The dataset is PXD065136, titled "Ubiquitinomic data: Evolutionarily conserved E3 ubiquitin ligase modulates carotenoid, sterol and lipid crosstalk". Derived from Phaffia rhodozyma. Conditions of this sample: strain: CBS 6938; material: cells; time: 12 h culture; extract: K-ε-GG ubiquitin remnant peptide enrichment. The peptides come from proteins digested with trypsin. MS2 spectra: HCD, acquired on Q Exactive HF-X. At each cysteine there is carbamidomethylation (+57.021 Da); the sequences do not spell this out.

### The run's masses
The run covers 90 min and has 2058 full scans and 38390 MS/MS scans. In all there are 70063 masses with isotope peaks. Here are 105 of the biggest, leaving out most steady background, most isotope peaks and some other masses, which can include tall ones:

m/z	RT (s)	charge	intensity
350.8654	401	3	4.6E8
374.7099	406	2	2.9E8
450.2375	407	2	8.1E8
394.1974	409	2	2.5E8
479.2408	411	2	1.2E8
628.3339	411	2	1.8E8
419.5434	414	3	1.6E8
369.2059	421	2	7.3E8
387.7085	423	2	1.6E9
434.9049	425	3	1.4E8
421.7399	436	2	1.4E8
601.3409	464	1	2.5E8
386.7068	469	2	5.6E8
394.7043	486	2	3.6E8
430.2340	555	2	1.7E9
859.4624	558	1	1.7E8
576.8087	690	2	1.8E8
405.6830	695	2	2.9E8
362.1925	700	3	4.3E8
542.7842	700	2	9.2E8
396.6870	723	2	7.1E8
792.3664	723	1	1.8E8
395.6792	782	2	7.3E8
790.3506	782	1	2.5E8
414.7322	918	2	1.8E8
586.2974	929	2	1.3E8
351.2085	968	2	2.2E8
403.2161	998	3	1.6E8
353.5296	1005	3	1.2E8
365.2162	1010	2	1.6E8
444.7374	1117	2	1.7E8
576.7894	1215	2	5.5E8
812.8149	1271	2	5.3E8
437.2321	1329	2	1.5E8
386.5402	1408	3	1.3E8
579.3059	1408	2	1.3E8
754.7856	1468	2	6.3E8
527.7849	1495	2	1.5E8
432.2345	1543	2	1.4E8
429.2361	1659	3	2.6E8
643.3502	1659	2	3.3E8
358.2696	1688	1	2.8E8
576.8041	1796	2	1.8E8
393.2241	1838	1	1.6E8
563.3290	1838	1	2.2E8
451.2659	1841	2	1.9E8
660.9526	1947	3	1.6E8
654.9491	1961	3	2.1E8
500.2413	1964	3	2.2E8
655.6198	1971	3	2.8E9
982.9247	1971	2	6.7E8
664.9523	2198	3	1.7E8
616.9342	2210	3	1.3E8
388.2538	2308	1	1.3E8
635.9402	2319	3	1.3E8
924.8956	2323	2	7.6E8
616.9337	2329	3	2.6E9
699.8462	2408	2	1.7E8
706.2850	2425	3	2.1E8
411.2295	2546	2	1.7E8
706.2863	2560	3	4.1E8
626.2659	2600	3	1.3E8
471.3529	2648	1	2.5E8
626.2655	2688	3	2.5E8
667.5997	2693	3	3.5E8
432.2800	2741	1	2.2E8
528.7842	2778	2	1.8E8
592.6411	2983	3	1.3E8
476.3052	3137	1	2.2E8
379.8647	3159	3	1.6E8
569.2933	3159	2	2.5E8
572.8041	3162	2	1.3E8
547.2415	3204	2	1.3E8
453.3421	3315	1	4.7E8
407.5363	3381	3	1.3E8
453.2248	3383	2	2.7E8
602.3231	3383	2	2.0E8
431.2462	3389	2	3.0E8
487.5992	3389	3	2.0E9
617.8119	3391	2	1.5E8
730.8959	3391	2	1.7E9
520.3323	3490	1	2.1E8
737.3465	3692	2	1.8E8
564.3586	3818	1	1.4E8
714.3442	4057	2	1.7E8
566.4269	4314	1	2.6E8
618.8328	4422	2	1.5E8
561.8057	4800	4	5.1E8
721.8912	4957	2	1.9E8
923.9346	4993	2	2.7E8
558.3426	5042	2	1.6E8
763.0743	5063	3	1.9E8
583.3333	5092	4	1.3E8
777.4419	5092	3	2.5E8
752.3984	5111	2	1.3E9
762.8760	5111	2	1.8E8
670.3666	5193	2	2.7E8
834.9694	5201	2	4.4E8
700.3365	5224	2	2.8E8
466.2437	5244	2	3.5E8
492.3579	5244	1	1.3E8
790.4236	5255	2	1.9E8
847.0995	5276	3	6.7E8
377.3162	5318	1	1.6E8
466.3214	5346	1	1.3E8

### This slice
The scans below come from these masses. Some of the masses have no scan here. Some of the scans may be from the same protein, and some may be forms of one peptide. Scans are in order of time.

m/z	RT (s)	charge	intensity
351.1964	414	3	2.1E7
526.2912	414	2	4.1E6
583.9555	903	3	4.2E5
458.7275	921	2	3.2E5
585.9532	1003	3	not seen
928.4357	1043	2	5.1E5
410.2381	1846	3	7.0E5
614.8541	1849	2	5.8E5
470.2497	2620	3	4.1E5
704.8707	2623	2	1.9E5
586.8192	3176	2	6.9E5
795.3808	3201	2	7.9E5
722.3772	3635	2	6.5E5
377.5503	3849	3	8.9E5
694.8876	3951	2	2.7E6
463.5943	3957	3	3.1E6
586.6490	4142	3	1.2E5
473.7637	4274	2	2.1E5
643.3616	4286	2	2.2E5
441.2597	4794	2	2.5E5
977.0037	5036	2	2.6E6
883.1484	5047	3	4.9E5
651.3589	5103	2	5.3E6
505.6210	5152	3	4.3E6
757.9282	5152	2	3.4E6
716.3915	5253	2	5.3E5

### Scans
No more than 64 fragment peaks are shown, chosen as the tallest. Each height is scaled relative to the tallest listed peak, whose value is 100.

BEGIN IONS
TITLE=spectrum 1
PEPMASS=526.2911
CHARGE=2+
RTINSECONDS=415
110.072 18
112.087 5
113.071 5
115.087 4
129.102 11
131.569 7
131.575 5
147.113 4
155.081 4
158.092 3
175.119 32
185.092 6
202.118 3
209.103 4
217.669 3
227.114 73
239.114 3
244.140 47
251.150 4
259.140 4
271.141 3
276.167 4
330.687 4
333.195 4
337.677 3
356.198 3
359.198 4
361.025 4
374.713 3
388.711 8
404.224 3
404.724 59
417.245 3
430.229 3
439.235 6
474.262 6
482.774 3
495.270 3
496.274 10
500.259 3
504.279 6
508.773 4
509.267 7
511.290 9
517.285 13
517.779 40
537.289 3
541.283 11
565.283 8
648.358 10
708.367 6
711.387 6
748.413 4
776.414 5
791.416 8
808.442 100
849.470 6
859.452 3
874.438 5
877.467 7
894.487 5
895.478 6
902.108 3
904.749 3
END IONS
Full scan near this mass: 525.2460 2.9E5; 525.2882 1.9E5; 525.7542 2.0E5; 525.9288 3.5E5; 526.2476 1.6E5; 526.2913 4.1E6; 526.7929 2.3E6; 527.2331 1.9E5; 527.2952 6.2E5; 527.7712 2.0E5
Peptide call: SRPGLHQTR (firm, 99%)
Marked peaks:
* 175.119 = y1
* 276.167 = y2
* 404.224 = y3
* 541.283 = y4
* 711.387 = y6
* 356.198 = y6 2+
* 808.442 = y7
* 404.724 = y7 2+
* 482.774 = y8 2+
* 244.140 = b2
* 648.358 = b6
* 776.414 = b7
* 388.711 = b7 2+
* 877.467 = b8
* 439.235 = b8 2+
* 158.092 = y1-NH3
* 259.140 = y2-NH3
* 791.416 = y7-NH3
* 474.262 = y8-NH3 2+
* 227.114 = b2-NH3
* 859.452 = b8-H2O
* 430.229 = b8-H2O 2+
* 849.470 = a8
* 517.285 = precursor-H2O 2+
* 517.779 = precursor-NH3 2+
* 155.081 = internal PG
* 251.150 = internal LH
* 110.072 = imm. H
* 112.087 = imm. R-NH3

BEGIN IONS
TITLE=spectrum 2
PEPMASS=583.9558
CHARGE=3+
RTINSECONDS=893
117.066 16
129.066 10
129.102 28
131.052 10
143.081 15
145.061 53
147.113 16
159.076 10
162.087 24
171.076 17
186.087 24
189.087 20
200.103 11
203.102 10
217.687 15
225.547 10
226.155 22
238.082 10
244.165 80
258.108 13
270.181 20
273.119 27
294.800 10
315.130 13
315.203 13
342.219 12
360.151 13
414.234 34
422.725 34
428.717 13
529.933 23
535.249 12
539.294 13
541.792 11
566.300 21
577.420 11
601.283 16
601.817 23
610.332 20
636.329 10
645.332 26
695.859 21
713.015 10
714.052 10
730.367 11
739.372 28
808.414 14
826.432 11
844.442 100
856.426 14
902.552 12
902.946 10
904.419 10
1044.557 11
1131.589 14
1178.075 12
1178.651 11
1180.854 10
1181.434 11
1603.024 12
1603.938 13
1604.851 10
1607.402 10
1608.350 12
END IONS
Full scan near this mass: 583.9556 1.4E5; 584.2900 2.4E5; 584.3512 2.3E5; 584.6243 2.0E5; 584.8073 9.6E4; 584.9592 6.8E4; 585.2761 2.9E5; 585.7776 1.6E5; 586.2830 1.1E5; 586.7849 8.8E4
Peptide call: SGQSTSASSLPHAHSAPK (firm, 99%)
Marked peaks:
* 147.113 = y1
* 244.165 = y2
* 315.203 = y3
* 539.294 = y5
* 610.332 = y6
* 844.442 = y8
* 422.725 = y8 2+
* 1044.557 = y10
* 1131.589 = y11
* 566.300 = y11 2+
* 601.817 = y12 2+
* 645.332 = y13 2+
* 695.859 = y14 2+
* 739.372 = y15 2+
* 145.061 = b2
* 273.119 = b3
* 360.151 = b4
* 129.102 = y1-H2O
* 226.155 = y2-H2O
* 730.367 = y7-NH3
* 826.432 = y8-H2O
* 636.329 = y13-H2O 2+
* 117.066 = a2
* 159.076 = internal SA
* 171.076 = internal ST-H2O
* 186.087 = internal GQ
* 189.087 = internal ST
* 601.283 = internal PHAHSA

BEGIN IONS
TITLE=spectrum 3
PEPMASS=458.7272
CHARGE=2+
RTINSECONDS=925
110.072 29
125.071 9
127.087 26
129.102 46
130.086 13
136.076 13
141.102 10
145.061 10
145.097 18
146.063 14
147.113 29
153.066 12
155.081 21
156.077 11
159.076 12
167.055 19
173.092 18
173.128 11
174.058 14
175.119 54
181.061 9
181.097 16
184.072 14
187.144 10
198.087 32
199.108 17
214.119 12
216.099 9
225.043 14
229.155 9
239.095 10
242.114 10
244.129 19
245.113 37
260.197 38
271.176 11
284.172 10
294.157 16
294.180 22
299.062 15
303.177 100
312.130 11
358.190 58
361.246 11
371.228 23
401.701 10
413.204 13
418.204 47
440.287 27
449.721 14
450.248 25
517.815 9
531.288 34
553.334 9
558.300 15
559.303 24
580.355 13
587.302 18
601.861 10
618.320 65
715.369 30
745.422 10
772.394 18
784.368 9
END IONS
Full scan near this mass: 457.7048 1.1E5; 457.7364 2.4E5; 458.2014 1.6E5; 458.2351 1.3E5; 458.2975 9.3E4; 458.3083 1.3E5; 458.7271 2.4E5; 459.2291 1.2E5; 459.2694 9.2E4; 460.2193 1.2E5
Peptide call: GSGPSIDQR (firm, 99%)
Marked peaks:
* 175.119 = y1
* 303.177 = y2
* 418.204 = y3
* 531.288 = y4
* 618.320 = y5
* 715.369 = y6
* 358.190 = y6 2+
* 772.394 = y7
* 145.061 = b2
* 184.072 = b3-H2O
* 449.721 = precursor-H2O 2+
* 242.114 = internal SGP
* 413.204 = internal PSID

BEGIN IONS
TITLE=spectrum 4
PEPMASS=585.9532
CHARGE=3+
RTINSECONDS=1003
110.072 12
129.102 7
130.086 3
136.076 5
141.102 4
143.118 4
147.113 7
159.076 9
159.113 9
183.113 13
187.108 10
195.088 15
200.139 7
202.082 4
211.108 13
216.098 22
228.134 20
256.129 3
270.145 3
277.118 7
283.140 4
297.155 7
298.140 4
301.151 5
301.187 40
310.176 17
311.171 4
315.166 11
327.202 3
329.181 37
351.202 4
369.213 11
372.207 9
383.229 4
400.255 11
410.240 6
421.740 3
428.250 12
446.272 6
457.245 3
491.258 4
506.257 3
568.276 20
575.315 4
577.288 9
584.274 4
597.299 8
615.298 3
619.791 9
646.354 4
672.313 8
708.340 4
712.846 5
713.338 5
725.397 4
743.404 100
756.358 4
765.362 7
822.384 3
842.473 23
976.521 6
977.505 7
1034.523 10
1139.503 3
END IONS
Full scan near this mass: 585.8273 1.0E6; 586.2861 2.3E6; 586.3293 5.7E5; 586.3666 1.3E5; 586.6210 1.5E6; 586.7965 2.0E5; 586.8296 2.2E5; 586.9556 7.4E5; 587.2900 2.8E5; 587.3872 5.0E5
Peptide call: none found

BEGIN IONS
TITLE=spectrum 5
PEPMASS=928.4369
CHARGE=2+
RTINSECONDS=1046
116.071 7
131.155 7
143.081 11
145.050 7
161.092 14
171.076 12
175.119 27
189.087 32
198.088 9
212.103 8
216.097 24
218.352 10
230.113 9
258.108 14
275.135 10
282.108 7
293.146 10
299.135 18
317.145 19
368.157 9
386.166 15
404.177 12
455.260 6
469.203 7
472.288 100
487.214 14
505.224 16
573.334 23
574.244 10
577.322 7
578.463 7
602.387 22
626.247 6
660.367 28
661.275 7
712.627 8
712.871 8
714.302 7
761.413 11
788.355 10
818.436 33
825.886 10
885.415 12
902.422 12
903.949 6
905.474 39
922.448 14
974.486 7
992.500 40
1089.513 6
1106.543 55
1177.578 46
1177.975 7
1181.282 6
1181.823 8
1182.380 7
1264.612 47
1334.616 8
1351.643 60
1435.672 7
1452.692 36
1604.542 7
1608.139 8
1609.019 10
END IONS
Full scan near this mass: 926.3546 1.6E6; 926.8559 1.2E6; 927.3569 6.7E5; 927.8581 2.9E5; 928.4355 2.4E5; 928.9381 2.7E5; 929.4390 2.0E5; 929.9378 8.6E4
Peptide call: STSQTSSANSSGTSTPTVR (firm, 99%)
Marked peaks:
* 175.119 = y1
* 472.288 = y4
* 573.334 = y5
* 660.367 = y6
* 761.413 = y7
* 818.436 = y8
* 905.474 = y9
* 992.500 = y10
* 1106.543 = y11
* 1177.578 = y12
* 1264.612 = y13
* 1351.643 = y14
* 1452.692 = y15
* 189.087 = b2
* 404.177 = b4
* 505.224 = b5
* 455.260 = y4-NH3
* 974.486 = y10-H2O
* 1089.513 = y11-NH3
* 1334.616 = y14-NH3
* 1435.672 = y15-NH3
* 825.886 = y17-NH3 2+
* 171.076 = b2-H2O
* 258.108 = b3-H2O
* 386.166 = b4-H2O
* 487.214 = b5-H2O
* 574.244 = b6-H2O
* 661.275 = b7-H2O
* 161.092 = a2
* 198.088 = internal SQ-H2O
* 212.103 = internal QT-H2O
* 216.097 = internal SQ
* 230.113 = internal QT
* 299.135 = internal TSQ-H2O
* 317.145 = internal TSQ

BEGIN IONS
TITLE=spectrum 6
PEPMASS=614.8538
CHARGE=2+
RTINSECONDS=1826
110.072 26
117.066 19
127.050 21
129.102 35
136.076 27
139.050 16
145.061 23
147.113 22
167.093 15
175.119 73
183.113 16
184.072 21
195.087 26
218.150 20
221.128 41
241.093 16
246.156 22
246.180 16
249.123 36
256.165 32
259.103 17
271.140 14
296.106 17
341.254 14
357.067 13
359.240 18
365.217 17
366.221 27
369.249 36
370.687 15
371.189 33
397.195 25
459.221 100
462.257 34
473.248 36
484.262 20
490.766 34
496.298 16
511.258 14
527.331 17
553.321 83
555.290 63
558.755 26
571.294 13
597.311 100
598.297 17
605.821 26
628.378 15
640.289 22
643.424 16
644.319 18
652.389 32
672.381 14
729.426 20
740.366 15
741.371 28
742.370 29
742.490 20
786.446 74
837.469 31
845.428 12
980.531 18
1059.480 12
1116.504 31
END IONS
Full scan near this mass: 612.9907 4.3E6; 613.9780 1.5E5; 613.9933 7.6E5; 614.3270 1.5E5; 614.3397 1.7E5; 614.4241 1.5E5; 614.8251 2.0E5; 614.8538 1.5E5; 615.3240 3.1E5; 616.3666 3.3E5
Peptide call: VGNSEVK(gg)IIR (good, 90%)
Marked peaks:
* 175.119 = y1
* 643.424 = y4
* 742.490 = y5
* 271.140 = b3
* 462.257 = b8-H2O 2+
* 129.102 = a2
Probably mixed in: TFGHGTTPAAIR [z=2] - b2 249.123, y3 359.240, y5 527.331, y6 628.378, y7 729.426, y8 786.446, y10 980.531

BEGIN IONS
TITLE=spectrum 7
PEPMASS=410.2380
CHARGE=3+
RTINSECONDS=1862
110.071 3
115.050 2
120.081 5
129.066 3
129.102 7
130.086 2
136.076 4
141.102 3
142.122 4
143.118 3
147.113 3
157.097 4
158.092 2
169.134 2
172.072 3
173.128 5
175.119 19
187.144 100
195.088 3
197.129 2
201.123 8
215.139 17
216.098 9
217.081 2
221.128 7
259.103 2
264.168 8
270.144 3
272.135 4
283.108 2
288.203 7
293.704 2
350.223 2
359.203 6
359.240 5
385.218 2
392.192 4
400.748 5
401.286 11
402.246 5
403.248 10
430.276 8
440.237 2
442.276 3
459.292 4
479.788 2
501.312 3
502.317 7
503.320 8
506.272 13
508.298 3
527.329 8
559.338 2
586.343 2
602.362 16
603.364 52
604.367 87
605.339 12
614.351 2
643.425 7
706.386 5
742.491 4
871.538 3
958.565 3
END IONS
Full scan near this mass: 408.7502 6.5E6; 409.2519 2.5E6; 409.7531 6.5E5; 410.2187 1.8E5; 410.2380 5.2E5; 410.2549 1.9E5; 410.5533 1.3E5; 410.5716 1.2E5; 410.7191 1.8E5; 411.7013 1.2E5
The same neutral mass as scan 6, in a different charge state. The peaks in common include scan 6's y1, y4 and y5.
Peptide call: VGNSEVK(gg)IIR (good, 90%)
Marked peaks:
* 175.119 = y1
* 288.203 = y2
* 401.286 = y3
* 643.425 = y4
* 742.491 = y5
* 871.538 = y6
* 958.565 = y7
* 479.788 = y7 2+
* 157.097 = b2
* 158.092 = y1-NH3
* 129.102 = a2

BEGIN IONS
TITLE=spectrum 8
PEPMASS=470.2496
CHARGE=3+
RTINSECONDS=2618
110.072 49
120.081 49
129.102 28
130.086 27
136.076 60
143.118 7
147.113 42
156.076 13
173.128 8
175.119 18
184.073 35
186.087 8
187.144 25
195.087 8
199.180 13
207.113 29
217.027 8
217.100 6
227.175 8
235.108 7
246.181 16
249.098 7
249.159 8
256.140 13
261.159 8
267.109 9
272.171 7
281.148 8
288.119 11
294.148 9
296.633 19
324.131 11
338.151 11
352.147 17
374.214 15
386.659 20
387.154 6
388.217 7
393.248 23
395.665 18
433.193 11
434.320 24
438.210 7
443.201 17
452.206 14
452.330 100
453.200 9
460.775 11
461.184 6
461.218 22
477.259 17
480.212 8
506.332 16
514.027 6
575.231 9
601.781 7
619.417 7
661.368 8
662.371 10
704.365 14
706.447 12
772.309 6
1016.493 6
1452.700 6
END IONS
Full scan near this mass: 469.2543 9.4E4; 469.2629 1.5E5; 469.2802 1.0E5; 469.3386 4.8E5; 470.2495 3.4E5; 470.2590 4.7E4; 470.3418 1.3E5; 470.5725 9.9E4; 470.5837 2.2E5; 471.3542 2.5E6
Peptide call: (ac)-SHGHNQSIIFVK (firm, 99%)
Marked peaks:
* 147.113 = y1
* 246.181 = y2
* 393.248 = y3
* 506.332 = y4
* 619.417 = y5
* 706.447 = y6
* 267.109 = b2
* 324.131 = b3
* 461.184 = b4
* 575.231 = b5
* 288.119 = b5 2+
* 352.147 = b6 2+
* 395.665 = b7 2+
* 452.206 = b8 2+
* 1016.493 = b9
* 129.102 = y1-H2O
* 130.086 = y1-NH3
* 249.098 = b2-H2O
* 772.309 = b7-H2O
* 386.659 = b7-H2O 2+
* 387.154 = b7-NH3 2+
* 443.201 = b8-H2O 2+
* 433.193 = a4
* 110.072 = imm. H
* 120.081 = imm. F

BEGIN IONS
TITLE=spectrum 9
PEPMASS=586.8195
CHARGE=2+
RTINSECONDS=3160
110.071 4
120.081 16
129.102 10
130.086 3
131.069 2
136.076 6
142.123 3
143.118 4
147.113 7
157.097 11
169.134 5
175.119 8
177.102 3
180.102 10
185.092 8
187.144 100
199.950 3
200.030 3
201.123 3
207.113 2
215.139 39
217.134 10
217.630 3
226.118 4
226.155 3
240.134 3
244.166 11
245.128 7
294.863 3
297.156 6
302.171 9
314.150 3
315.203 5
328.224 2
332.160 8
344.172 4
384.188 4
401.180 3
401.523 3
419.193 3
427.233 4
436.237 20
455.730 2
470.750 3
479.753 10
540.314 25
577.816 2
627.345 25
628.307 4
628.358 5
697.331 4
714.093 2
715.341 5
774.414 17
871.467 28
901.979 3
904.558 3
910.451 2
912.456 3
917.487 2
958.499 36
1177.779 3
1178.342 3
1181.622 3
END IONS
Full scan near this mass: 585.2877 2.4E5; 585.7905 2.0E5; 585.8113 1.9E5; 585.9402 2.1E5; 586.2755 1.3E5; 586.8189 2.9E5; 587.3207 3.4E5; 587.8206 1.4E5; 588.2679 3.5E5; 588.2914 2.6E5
Peptide call: TISPFSPQAPK (firm, 99%)
Marked peaks:
* 147.113 = y1
* 244.166 = y2
* 315.203 = y3
* 540.314 = y5
* 627.345 = y6
* 774.414 = y7
* 871.467 = y8
* 436.237 = y8 2+
* 958.499 = y9
* 479.753 = y9 2+
* 215.139 = b2
* 302.171 = b3
* 129.102 = y1-H2O
* 130.086 = y1-NH3
* 226.155 = y2-H2O
* 427.233 = y8-H2O 2+
* 470.750 = y9-H2O 2+
* 187.144 = a2
* 577.816 = precursor-H2O 2+
* 157.097 = internal SP-CO
* 185.092 = internal SP
* 201.123 = internal IS
* 217.134 = internal PF-CO
* 226.118 = internal PQ
* 245.128 = internal PF
* 297.156 = internal PQA
* 314.150 = internal SPF-H2O
* 332.160 = internal SPF
* 384.188 = internal SPQA
* 419.193 = internal SPFS
* 628.307 = internal PFSPQA
* 120.081 = imm. F

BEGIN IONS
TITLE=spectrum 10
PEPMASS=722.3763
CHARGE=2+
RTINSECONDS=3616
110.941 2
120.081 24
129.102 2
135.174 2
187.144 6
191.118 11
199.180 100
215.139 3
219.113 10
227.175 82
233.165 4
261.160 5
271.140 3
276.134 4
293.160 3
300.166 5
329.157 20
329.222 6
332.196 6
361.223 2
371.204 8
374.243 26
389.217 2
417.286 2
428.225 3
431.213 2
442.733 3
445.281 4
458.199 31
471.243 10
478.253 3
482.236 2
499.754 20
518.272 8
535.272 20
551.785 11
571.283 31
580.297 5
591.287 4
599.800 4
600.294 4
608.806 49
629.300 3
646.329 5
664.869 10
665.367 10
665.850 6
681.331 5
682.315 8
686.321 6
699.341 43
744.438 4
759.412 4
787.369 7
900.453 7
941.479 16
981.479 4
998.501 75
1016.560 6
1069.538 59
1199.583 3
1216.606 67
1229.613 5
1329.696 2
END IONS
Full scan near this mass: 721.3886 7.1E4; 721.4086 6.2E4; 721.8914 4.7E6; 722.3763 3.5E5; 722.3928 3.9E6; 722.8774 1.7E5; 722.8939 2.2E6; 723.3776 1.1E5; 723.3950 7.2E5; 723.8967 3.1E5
Peptide call: TISEILTGPNNER (good, 90%)
Marked peaks:
* 629.300 = y5
* 686.321 = y6
* 787.369 = y7
* 900.453 = y8
* 1229.613 = y11
* 215.139 = b2
* 431.213 = b4
* 187.144 = a2

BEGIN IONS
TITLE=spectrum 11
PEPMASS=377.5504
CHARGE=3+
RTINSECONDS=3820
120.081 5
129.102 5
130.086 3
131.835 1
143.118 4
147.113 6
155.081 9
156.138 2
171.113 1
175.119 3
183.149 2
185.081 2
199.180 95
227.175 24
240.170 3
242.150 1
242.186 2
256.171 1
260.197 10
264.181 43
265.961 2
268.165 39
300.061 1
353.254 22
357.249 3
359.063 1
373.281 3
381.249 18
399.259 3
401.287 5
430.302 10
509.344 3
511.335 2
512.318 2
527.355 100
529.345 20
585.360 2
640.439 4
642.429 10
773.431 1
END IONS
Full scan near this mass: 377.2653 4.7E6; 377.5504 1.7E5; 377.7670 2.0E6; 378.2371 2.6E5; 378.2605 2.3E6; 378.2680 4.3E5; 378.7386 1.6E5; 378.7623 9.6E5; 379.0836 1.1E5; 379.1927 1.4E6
Peptide call: unknown

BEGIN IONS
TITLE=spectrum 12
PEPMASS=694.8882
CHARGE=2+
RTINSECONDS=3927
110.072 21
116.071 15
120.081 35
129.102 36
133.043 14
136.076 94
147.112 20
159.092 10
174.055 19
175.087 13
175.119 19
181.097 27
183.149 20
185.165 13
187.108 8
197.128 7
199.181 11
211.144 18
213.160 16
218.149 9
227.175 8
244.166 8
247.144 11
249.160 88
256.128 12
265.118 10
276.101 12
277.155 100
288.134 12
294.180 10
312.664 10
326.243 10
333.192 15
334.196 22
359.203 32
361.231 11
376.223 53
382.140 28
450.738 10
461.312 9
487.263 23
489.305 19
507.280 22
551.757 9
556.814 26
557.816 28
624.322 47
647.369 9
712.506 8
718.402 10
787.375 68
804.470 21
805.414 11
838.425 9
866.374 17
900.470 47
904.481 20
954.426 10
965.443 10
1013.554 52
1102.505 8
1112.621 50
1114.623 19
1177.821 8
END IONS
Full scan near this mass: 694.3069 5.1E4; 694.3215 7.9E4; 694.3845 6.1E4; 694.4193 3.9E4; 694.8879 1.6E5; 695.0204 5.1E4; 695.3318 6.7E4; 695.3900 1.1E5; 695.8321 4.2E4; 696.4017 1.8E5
Peptide call: YIVLLYHQPSR (firm, 99%)
Marked peaks:
* 175.119 = y1
* 359.203 = y3
* 487.263 = y4
* 624.322 = y5
* 312.664 = y5 2+
* 900.470 = y7
* 450.738 = y7 2+
* 1013.554 = y8
* 507.280 = y8 2+
* 1112.621 = y9
* 556.814 = y9 2+
* 277.155 = b2
* 376.223 = b3
* 489.305 = b4
* 249.160 = a2
* 461.312 = a4
* 185.165 = internal IV-CO
* 199.181 = internal LL-CO
* 213.160 = internal IV
* 227.175 = internal LL
* 326.243 = internal IVL
* 110.072 = imm. H
* 136.076 = imm. Y

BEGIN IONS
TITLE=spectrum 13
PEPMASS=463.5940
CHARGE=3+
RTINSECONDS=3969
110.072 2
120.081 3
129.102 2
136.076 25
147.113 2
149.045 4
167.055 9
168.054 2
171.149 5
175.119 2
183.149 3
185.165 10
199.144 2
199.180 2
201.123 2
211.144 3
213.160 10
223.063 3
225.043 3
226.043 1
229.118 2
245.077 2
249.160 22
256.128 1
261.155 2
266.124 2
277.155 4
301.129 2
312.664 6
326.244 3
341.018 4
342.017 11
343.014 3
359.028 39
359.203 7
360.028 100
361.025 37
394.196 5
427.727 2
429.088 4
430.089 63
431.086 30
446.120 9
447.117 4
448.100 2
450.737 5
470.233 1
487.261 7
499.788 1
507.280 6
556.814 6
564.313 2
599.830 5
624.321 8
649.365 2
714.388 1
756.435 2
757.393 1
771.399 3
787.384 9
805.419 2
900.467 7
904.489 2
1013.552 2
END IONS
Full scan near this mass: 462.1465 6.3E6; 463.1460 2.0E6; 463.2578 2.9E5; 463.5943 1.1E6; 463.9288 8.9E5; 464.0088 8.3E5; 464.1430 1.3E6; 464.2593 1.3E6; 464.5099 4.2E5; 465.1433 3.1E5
The same neutral mass as scan 12, in a different charge state. The peaks in common include scan 12's y4, y5, y5 2+, y7, y7 2+, y8, y8 2+ and y9 2+.
Peptide call: YIVLLYHQPSR (firm, 99%)
Marked peaks:
* 175.119 = y1
* 359.203 = y3
* 487.261 = y4
* 624.321 = y5
* 312.664 = y5 2+
* 787.384 = y6
* 394.196 = y6 2+
* 900.467 = y7
* 450.737 = y7 2+
* 1013.552 = y8
* 507.280 = y8 2+
* 556.814 = y9 2+
* 277.155 = b2
* 564.313 = b9 2+
* 470.233 = y4-NH3
* 249.160 = a2
* 326.244 = internal IVL
* 110.072 = imm. H
* 136.076 = imm. Y

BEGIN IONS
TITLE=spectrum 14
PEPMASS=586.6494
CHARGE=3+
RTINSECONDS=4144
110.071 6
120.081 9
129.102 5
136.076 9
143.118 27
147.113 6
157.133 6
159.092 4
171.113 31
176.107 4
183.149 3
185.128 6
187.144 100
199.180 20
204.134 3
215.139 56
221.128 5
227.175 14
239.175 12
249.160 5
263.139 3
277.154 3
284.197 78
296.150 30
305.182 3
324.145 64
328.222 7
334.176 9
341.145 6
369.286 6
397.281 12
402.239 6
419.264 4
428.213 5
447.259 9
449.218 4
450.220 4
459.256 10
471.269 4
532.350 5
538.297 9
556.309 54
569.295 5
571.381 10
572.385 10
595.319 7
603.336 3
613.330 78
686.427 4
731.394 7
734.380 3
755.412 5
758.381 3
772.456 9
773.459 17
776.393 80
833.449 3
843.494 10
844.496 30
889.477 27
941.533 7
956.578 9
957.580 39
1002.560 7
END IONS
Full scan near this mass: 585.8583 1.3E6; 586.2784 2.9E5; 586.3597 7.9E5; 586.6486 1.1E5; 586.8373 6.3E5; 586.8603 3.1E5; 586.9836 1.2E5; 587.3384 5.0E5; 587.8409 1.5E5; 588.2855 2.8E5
Peptide call: unassigned
Some peaks fit a peptide that may have been co-isolated: TLLASNPTLLK [z=2] - y1 147.113, b2 215.139, b3 328.222, y5 571.381, y7 772.456, y8 843.494, y9 956.578

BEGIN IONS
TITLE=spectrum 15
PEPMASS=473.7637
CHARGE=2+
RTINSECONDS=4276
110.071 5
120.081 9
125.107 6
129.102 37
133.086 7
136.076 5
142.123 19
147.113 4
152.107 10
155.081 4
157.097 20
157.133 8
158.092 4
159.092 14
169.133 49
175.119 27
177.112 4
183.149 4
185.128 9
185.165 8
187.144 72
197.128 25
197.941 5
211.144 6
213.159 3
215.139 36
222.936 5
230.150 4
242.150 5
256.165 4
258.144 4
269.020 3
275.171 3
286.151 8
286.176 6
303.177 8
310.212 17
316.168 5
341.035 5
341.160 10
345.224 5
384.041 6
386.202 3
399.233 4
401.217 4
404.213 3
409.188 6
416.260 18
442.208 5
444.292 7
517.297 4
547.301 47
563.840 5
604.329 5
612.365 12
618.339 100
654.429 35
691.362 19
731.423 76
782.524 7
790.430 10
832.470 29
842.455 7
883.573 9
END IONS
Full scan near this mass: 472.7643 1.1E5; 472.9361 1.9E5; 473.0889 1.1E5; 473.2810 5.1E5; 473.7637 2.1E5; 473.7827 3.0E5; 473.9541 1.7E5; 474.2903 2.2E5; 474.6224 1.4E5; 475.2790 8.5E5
Peptide call: unknown
Some peaks fit a peptide that may have been co-isolated: LTIAMLQR [z=2] - y1 175.119, b2 215.139, y2 303.177, y3 416.260, y4 547.301, y5 618.339, y6 731.423, y7 832.470

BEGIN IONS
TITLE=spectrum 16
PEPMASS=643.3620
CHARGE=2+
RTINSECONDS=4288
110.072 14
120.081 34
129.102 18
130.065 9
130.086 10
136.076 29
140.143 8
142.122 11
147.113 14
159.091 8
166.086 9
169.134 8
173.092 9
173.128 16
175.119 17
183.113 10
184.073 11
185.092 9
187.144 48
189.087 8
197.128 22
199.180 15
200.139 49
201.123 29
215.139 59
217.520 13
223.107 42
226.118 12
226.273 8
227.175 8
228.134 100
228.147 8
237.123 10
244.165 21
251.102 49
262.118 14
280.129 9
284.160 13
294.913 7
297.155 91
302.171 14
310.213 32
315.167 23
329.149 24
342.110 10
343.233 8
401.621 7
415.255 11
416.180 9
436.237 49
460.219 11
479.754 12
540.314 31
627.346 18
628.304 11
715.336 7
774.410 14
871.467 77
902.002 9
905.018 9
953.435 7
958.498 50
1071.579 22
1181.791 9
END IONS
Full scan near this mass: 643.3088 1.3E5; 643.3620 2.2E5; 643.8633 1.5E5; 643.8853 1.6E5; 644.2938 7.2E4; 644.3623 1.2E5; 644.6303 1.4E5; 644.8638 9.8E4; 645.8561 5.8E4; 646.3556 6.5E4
Relative to scan 9, the neutral mass is about 113.09 Da heavier. Shared peaks include that scan's y2, y5, y6, y7, y8, y8 2+, y9 and y9 2+. Moved by the same mass: scan 9's b3 to 415.255 (b4 here).
Peptide call: LTISPFSPQAPK (firm, 99%)
Marked peaks:
* 147.113 = y1
* 244.165 = y2
* 540.314 = y5
* 627.346 = y6
* 774.410 = y7
* 871.467 = y8
* 436.237 = y8 2+
* 958.498 = y9
* 479.754 = y9 2+
* 1071.579 = y10
* 215.139 = b2
* 415.255 = b4
* 129.102 = y1-H2O
* 130.086 = y1-NH3
* 197.128 = b2-H2O
* 310.213 = b3-H2O
* 187.144 = a2
* 284.160 = internal TIS-H2O
* 297.155 = internal PQA
* 302.171 = internal TIS
* 460.219 = internal FSPQ
* 120.081 = imm. F

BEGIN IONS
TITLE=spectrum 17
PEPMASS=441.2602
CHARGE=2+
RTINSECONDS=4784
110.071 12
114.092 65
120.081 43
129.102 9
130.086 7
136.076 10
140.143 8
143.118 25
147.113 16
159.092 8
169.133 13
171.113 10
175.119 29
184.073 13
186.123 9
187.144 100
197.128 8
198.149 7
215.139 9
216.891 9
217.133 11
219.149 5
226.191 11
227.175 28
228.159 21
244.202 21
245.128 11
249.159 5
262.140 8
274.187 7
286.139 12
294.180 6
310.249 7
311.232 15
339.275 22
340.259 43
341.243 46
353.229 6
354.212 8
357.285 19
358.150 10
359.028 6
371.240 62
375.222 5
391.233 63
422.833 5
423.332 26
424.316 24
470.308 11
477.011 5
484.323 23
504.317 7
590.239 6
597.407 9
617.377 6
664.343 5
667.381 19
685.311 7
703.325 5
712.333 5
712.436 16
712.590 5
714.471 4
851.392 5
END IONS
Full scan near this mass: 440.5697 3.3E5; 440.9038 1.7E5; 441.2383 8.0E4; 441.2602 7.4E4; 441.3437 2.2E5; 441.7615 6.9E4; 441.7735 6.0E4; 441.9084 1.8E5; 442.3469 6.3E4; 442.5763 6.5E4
Peptide call: TIYLPFK (firm, 98%)
Marked peaks:
* 147.113 = y1
* 294.180 = y2
* 391.233 = y3
* 504.317 = y4
* 667.381 = y5
* 215.139 = b2
* 129.102 = y1-H2O
* 130.086 = y1-NH3
* 197.128 = b2-H2O
* 187.144 = a2
* 120.081 = imm. F
* 136.076 = imm. Y
Probably mixed in: GYHMTLFVPVR [z=3] - y1 175.119, y2 274.187, b3 358.150, y3 371.240, y4 470.308, b5 590.239, y5 617.377, b6 703.325

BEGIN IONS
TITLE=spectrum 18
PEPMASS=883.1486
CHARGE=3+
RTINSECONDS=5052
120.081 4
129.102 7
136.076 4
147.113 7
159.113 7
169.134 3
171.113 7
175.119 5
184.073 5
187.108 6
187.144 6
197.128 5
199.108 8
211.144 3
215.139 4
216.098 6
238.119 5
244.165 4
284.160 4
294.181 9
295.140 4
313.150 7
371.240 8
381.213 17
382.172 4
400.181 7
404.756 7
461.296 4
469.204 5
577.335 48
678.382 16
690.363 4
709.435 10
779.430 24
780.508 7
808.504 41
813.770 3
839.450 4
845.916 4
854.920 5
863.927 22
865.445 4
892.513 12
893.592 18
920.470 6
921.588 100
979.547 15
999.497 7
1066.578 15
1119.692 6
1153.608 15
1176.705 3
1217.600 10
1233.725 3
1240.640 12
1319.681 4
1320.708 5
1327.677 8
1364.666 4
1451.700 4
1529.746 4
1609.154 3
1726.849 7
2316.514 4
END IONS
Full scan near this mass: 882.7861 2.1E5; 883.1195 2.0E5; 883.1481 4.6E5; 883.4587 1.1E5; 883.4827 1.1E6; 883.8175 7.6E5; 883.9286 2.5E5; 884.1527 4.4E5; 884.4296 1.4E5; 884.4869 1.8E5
Peptide call: TIRPLAGVLPTGGSSSSSSLTTPVSFK (firm, 99%)
Marked peaks:
* 147.113 = y1
* 294.181 = y2
* 381.213 = y3
* 577.335 = y5
* 678.382 = y6
* 779.430 = y7
* 892.513 = y8
* 979.547 = y9
* 1066.578 = y10
* 1153.608 = y11
* 1240.640 = y12
* 1327.677 = y13
* 1726.849 = y18
* 863.927 = y18 2+
* 920.470 = y19 2+
* 215.139 = b2
* 371.240 = b3
* 709.435 = b7
* 808.504 = b8
* 404.756 = b8 2+
* 921.588 = b9
* 461.296 = b9 2+
* 1119.692 = b11
* 1176.705 = b12
* 1233.725 = b13
* 129.102 = y1-H2O
* 854.920 = y18-H2O 2+
* 197.128 = b2-H2O
* 187.144 = a2
* 780.508 = a8
* 893.592 = a9
* 159.113 = internal VS-CO
* 171.113 = internal PT-CO
* 187.108 = internal VS
* 199.108 = internal PT
* 211.144 = internal PL
* 216.098 = internal TGG
* 284.160 = internal PVS
* 313.150 = internal PTGG
* 400.181 = internal PTGGS
* 120.081 = imm. F

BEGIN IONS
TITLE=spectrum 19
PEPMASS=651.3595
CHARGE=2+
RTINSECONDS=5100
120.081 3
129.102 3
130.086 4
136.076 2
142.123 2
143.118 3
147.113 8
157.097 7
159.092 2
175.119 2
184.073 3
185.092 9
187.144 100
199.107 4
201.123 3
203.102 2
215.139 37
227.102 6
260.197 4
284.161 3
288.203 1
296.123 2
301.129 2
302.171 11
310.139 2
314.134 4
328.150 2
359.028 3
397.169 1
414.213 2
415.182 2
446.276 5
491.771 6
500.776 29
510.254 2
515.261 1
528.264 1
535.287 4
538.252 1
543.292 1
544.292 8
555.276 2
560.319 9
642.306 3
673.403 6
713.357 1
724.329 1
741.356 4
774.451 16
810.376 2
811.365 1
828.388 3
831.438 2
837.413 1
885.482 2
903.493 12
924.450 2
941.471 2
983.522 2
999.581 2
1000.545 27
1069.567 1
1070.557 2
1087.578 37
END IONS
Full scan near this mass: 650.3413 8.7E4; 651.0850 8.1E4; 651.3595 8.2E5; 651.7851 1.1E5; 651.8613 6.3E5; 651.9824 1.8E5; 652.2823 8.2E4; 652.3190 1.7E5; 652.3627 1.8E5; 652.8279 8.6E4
Peptide call: TISPETLNWLK (firm, 99%)
Marked peaks:
* 147.113 = y1
* 260.197 = y2
* 446.276 = y3
* 560.319 = y4
* 673.403 = y5
* 774.451 = y6
* 903.493 = y7
* 1000.545 = y8
* 500.776 = y8 2+
* 1087.578 = y9
* 544.292 = y9 2+
* 215.139 = b2
* 302.171 = b3
* 528.264 = b5
* 129.102 = y1-H2O
* 130.086 = y1-NH3
* 543.292 = y4-NH3
* 885.482 = y7-H2O
* 983.522 = y8-NH3
* 491.771 = y8-H2O 2+
* 1069.567 = y9-H2O
* 1070.557 = y9-NH3
* 535.287 = y9-H2O 2+
* 284.161 = b3-H2O
* 510.254 = b5-H2O
* 187.144 = a2
* 157.097 = internal SP-CO
* 185.092 = internal SP
* 199.107 = internal PE-CO
* 201.123 = internal IS
* 227.102 = internal PE
* 296.123 = internal SPE-H2O
* 301.129 = internal NW
* 310.139 = internal PET-H2O
* 314.134 = internal SPE
* 328.150 = internal PET
* 414.213 = internal LNW
* 415.182 = internal SPET
* 515.261 = internal TLNW
* 555.276 = internal PETLN
* 741.356 = internal PETLNW
* 159.092 = imm. W

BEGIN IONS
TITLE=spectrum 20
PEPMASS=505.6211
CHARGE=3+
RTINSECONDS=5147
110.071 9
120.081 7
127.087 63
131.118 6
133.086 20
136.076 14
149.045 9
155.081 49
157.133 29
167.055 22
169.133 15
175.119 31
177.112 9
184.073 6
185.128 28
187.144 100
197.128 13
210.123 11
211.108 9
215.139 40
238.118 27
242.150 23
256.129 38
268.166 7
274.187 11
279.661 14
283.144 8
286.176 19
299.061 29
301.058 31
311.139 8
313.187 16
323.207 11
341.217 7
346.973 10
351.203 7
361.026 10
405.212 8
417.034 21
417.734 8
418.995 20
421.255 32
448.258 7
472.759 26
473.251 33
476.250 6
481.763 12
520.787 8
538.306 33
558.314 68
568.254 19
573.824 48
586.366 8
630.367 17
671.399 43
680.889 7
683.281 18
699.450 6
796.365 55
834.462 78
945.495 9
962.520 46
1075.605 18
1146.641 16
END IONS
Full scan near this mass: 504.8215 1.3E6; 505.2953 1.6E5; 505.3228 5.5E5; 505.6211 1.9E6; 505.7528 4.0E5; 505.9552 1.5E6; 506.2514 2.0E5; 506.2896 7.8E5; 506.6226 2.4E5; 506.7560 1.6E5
Peptide call: GPTLALQYLHFVR (firm, 99%)
Marked peaks:
* 175.119 = y1
* 274.187 = y2
* 421.255 = y3
* 558.314 = y4
* 279.661 = y4 2+
* 671.399 = y5
* 834.462 = y6
* 417.734 = y6 2+
* 962.520 = y7
* 481.763 = y7 2+
* 1075.605 = y8
* 538.306 = y8 2+
* 1146.641 = y9
* 573.824 = y9 2+
* 630.367 = y10 2+
* 680.889 = y11 2+
* 155.081 = b2
* 256.129 = b3
* 945.495 = y7-NH3
* 473.251 = y7-NH3 2+
* 238.118 = b3-H2O
* 351.203 = b4-H2O
* 127.087 = a2
* 157.133 = internal LA-CO
* 185.128 = internal LA
* 187.144 = internal TL-CO
* 197.128 = internal TL-H2O
* 215.139 = internal TL
* 242.150 = internal LQ
* 268.166 = internal TLA-H2O
* 286.176 = internal TLA
* 313.187 = internal ALQ
* 405.212 = internal LQY
* 476.250 = internal ALQY
* 110.071 = imm. H
* 120.081 = imm. F
* 136.076 = imm. Y

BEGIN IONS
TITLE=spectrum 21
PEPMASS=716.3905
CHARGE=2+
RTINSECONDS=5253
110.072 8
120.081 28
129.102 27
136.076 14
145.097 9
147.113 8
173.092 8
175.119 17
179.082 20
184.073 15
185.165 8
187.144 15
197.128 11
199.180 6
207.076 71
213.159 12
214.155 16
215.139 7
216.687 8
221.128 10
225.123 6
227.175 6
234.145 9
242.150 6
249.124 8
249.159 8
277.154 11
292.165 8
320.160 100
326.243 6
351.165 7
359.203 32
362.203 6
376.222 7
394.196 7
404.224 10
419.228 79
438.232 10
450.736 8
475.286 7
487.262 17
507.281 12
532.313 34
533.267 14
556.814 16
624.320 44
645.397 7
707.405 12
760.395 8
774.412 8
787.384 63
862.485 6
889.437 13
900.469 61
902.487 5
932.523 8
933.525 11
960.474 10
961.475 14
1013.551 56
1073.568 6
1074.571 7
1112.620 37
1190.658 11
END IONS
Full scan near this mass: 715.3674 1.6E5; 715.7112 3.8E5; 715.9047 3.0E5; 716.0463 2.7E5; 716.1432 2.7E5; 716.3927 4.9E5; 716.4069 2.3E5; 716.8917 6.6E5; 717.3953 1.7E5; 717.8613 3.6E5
Relative to scan 12, the neutral mass is about 43.00 Da heavier. Recurring here: that scan's y4, y5, y7, y7 2+, y8, y8 2+, y9 and y9 2+. Moved by the same mass: that scan's b2 to 320.160, b3 to 419.228, b4 to 532.313.
Peptide call: (carb)-YIVLLYHQPSR (good, 85%)
Marked peaks:
* 175.119 = y1
* 359.203 = y3
* 487.262 = y4
* 624.320 = y5
* 787.384 = y6
* 394.196 = y6 2+
* 900.469 = y7
* 450.736 = y7 2+
* 1013.551 = y8
* 507.281 = y8 2+
* 1112.620 = y9
* 556.814 = y9 2+
* 207.076 = b1
* 320.160 = b2
* 419.228 = b3
* 532.313 = b4
* 645.397 = b5
* 1073.568 = b8
* 179.082 = a1
* 292.165 = a2
* 185.165 = internal IV-CO
* 199.180 = internal LL-CO
* 213.159 = internal IV
* 227.175 = internal LL
* 249.159 = internal LY-CO
* 277.154 = internal LY
* 326.243 = internal IVL
* 110.072 = imm. H
* 136.076 = imm. Y
* 1074.571 = b8 isotope

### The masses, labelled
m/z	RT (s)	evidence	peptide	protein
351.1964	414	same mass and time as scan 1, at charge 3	SRPGLHQTR	Nitrogen regulatory protein areA GATA-like domain-containing protein (A0A0F7SKR6)
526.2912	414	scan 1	SRPGLHQTR	Nitrogen regulatory protein areA GATA-like domain-containing protein (A0A0F7SKR6)
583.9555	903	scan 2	SGQSTSASSLPHAHSAPK	Nitrogen regulatory protein areA GATA-like domain-containing protein (A0A0F7SKR6)
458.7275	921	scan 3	GSGPSIDQR	Nitrogen regulatory protein areA GATA-like domain-containing protein (A0A0F7SKR6)
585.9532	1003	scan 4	unknown	-
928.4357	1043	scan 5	STSQTSSANSSGTSTPTVR	Nitrogen regulatory protein areA GATA-like domain-containing protein (A0A0F7SKR6)
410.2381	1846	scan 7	VGNSEVK(gg)IIR	Nitrogen regulatory protein areA GATA-like domain-containing protein (A0A0F7SKR6)
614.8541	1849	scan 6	VGNSEVK(gg)IIR	Nitrogen regulatory protein areA GATA-like domain-containing protein (A0A0F7SKR6)
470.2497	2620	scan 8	(ac)-SHGHNQSIIFVK	Pre-mrna branch site protein p14 (A0A0F7SJC5)
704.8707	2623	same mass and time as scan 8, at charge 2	(ac)-SHGHNQSIIFVK	Pre-mrna branch site protein p14 (A0A0F7SJC5)
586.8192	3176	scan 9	TISPFSPQAPK	Uncharacterized protein (A0A0F7SPL7)
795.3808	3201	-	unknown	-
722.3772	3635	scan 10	TISEILTGPNNER	Nitrogen regulatory protein areA GATA-like domain-containing protein (A0A0F7SKR6)
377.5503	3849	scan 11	unknown	-
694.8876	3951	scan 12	YIVLLYHQPSR	Pre-mrna branch site protein p14 (A0A0F7SJC5)
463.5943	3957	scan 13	YIVLLYHQPSR	Pre-mrna branch site protein p14 (A0A0F7SJC5)
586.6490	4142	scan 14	unknown	-
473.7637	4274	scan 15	unknown	-
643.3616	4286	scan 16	LTISPFSPQAPK	Uncharacterized protein (A0A0F7SPL7)
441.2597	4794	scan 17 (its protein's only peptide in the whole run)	TIYLPFK	Myb/SANT-like domain (A0A0F7SX56) (rests on one peptide)
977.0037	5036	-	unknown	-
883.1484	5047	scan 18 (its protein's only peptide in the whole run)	TIRPLAGVLPTGGSSSSSSLTTPVSFK	Cmgc clk protein kinase (A0A0F7SR72) (rests on one peptide)
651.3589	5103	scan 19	TISPETLNWLK	Nitrogen regulatory protein areA GATA-like domain-containing protein (A0A0F7SKR6)
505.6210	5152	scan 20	GPTLALQYLHFVR	Uncharacterized protein (A0A0F7SPL7)
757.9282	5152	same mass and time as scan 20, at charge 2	GPTLALQYLHFVR	Uncharacterized protein (A0A0F7SPL7)
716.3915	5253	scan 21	(carb)-YIVLLYHQPSR	Pre-mrna branch site protein p14 (A0A0F7SJC5)

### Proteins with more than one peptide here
- Scans 1, 2, 3, 5, 6, 7, 10 and 19: 7 peptides of Nitrogen regulatory protein areA GATA-like domain-containing protein (A0A0F7SKR6, Phaffia rhodozyma). These scans cover residues 87-97, 143-155, 185-193, 441-459, 482-491, 899-916 and 944-952 of its 1026 residues.
- Scans 8, 12, 13 and 21: 2 peptides of Pre-mrna branch site protein p14 (A0A0F7SJC5, Phaffia rhodozyma). These scans cover residues 2-13 and 75-85 of its 113 residues.
- Scans 9, 16 and 20: 3 peptides of Uncharacterized protein (A0A0F7SPL7, Phaffia rhodozyma). These scans cover residues 4-28 of its 120 residues.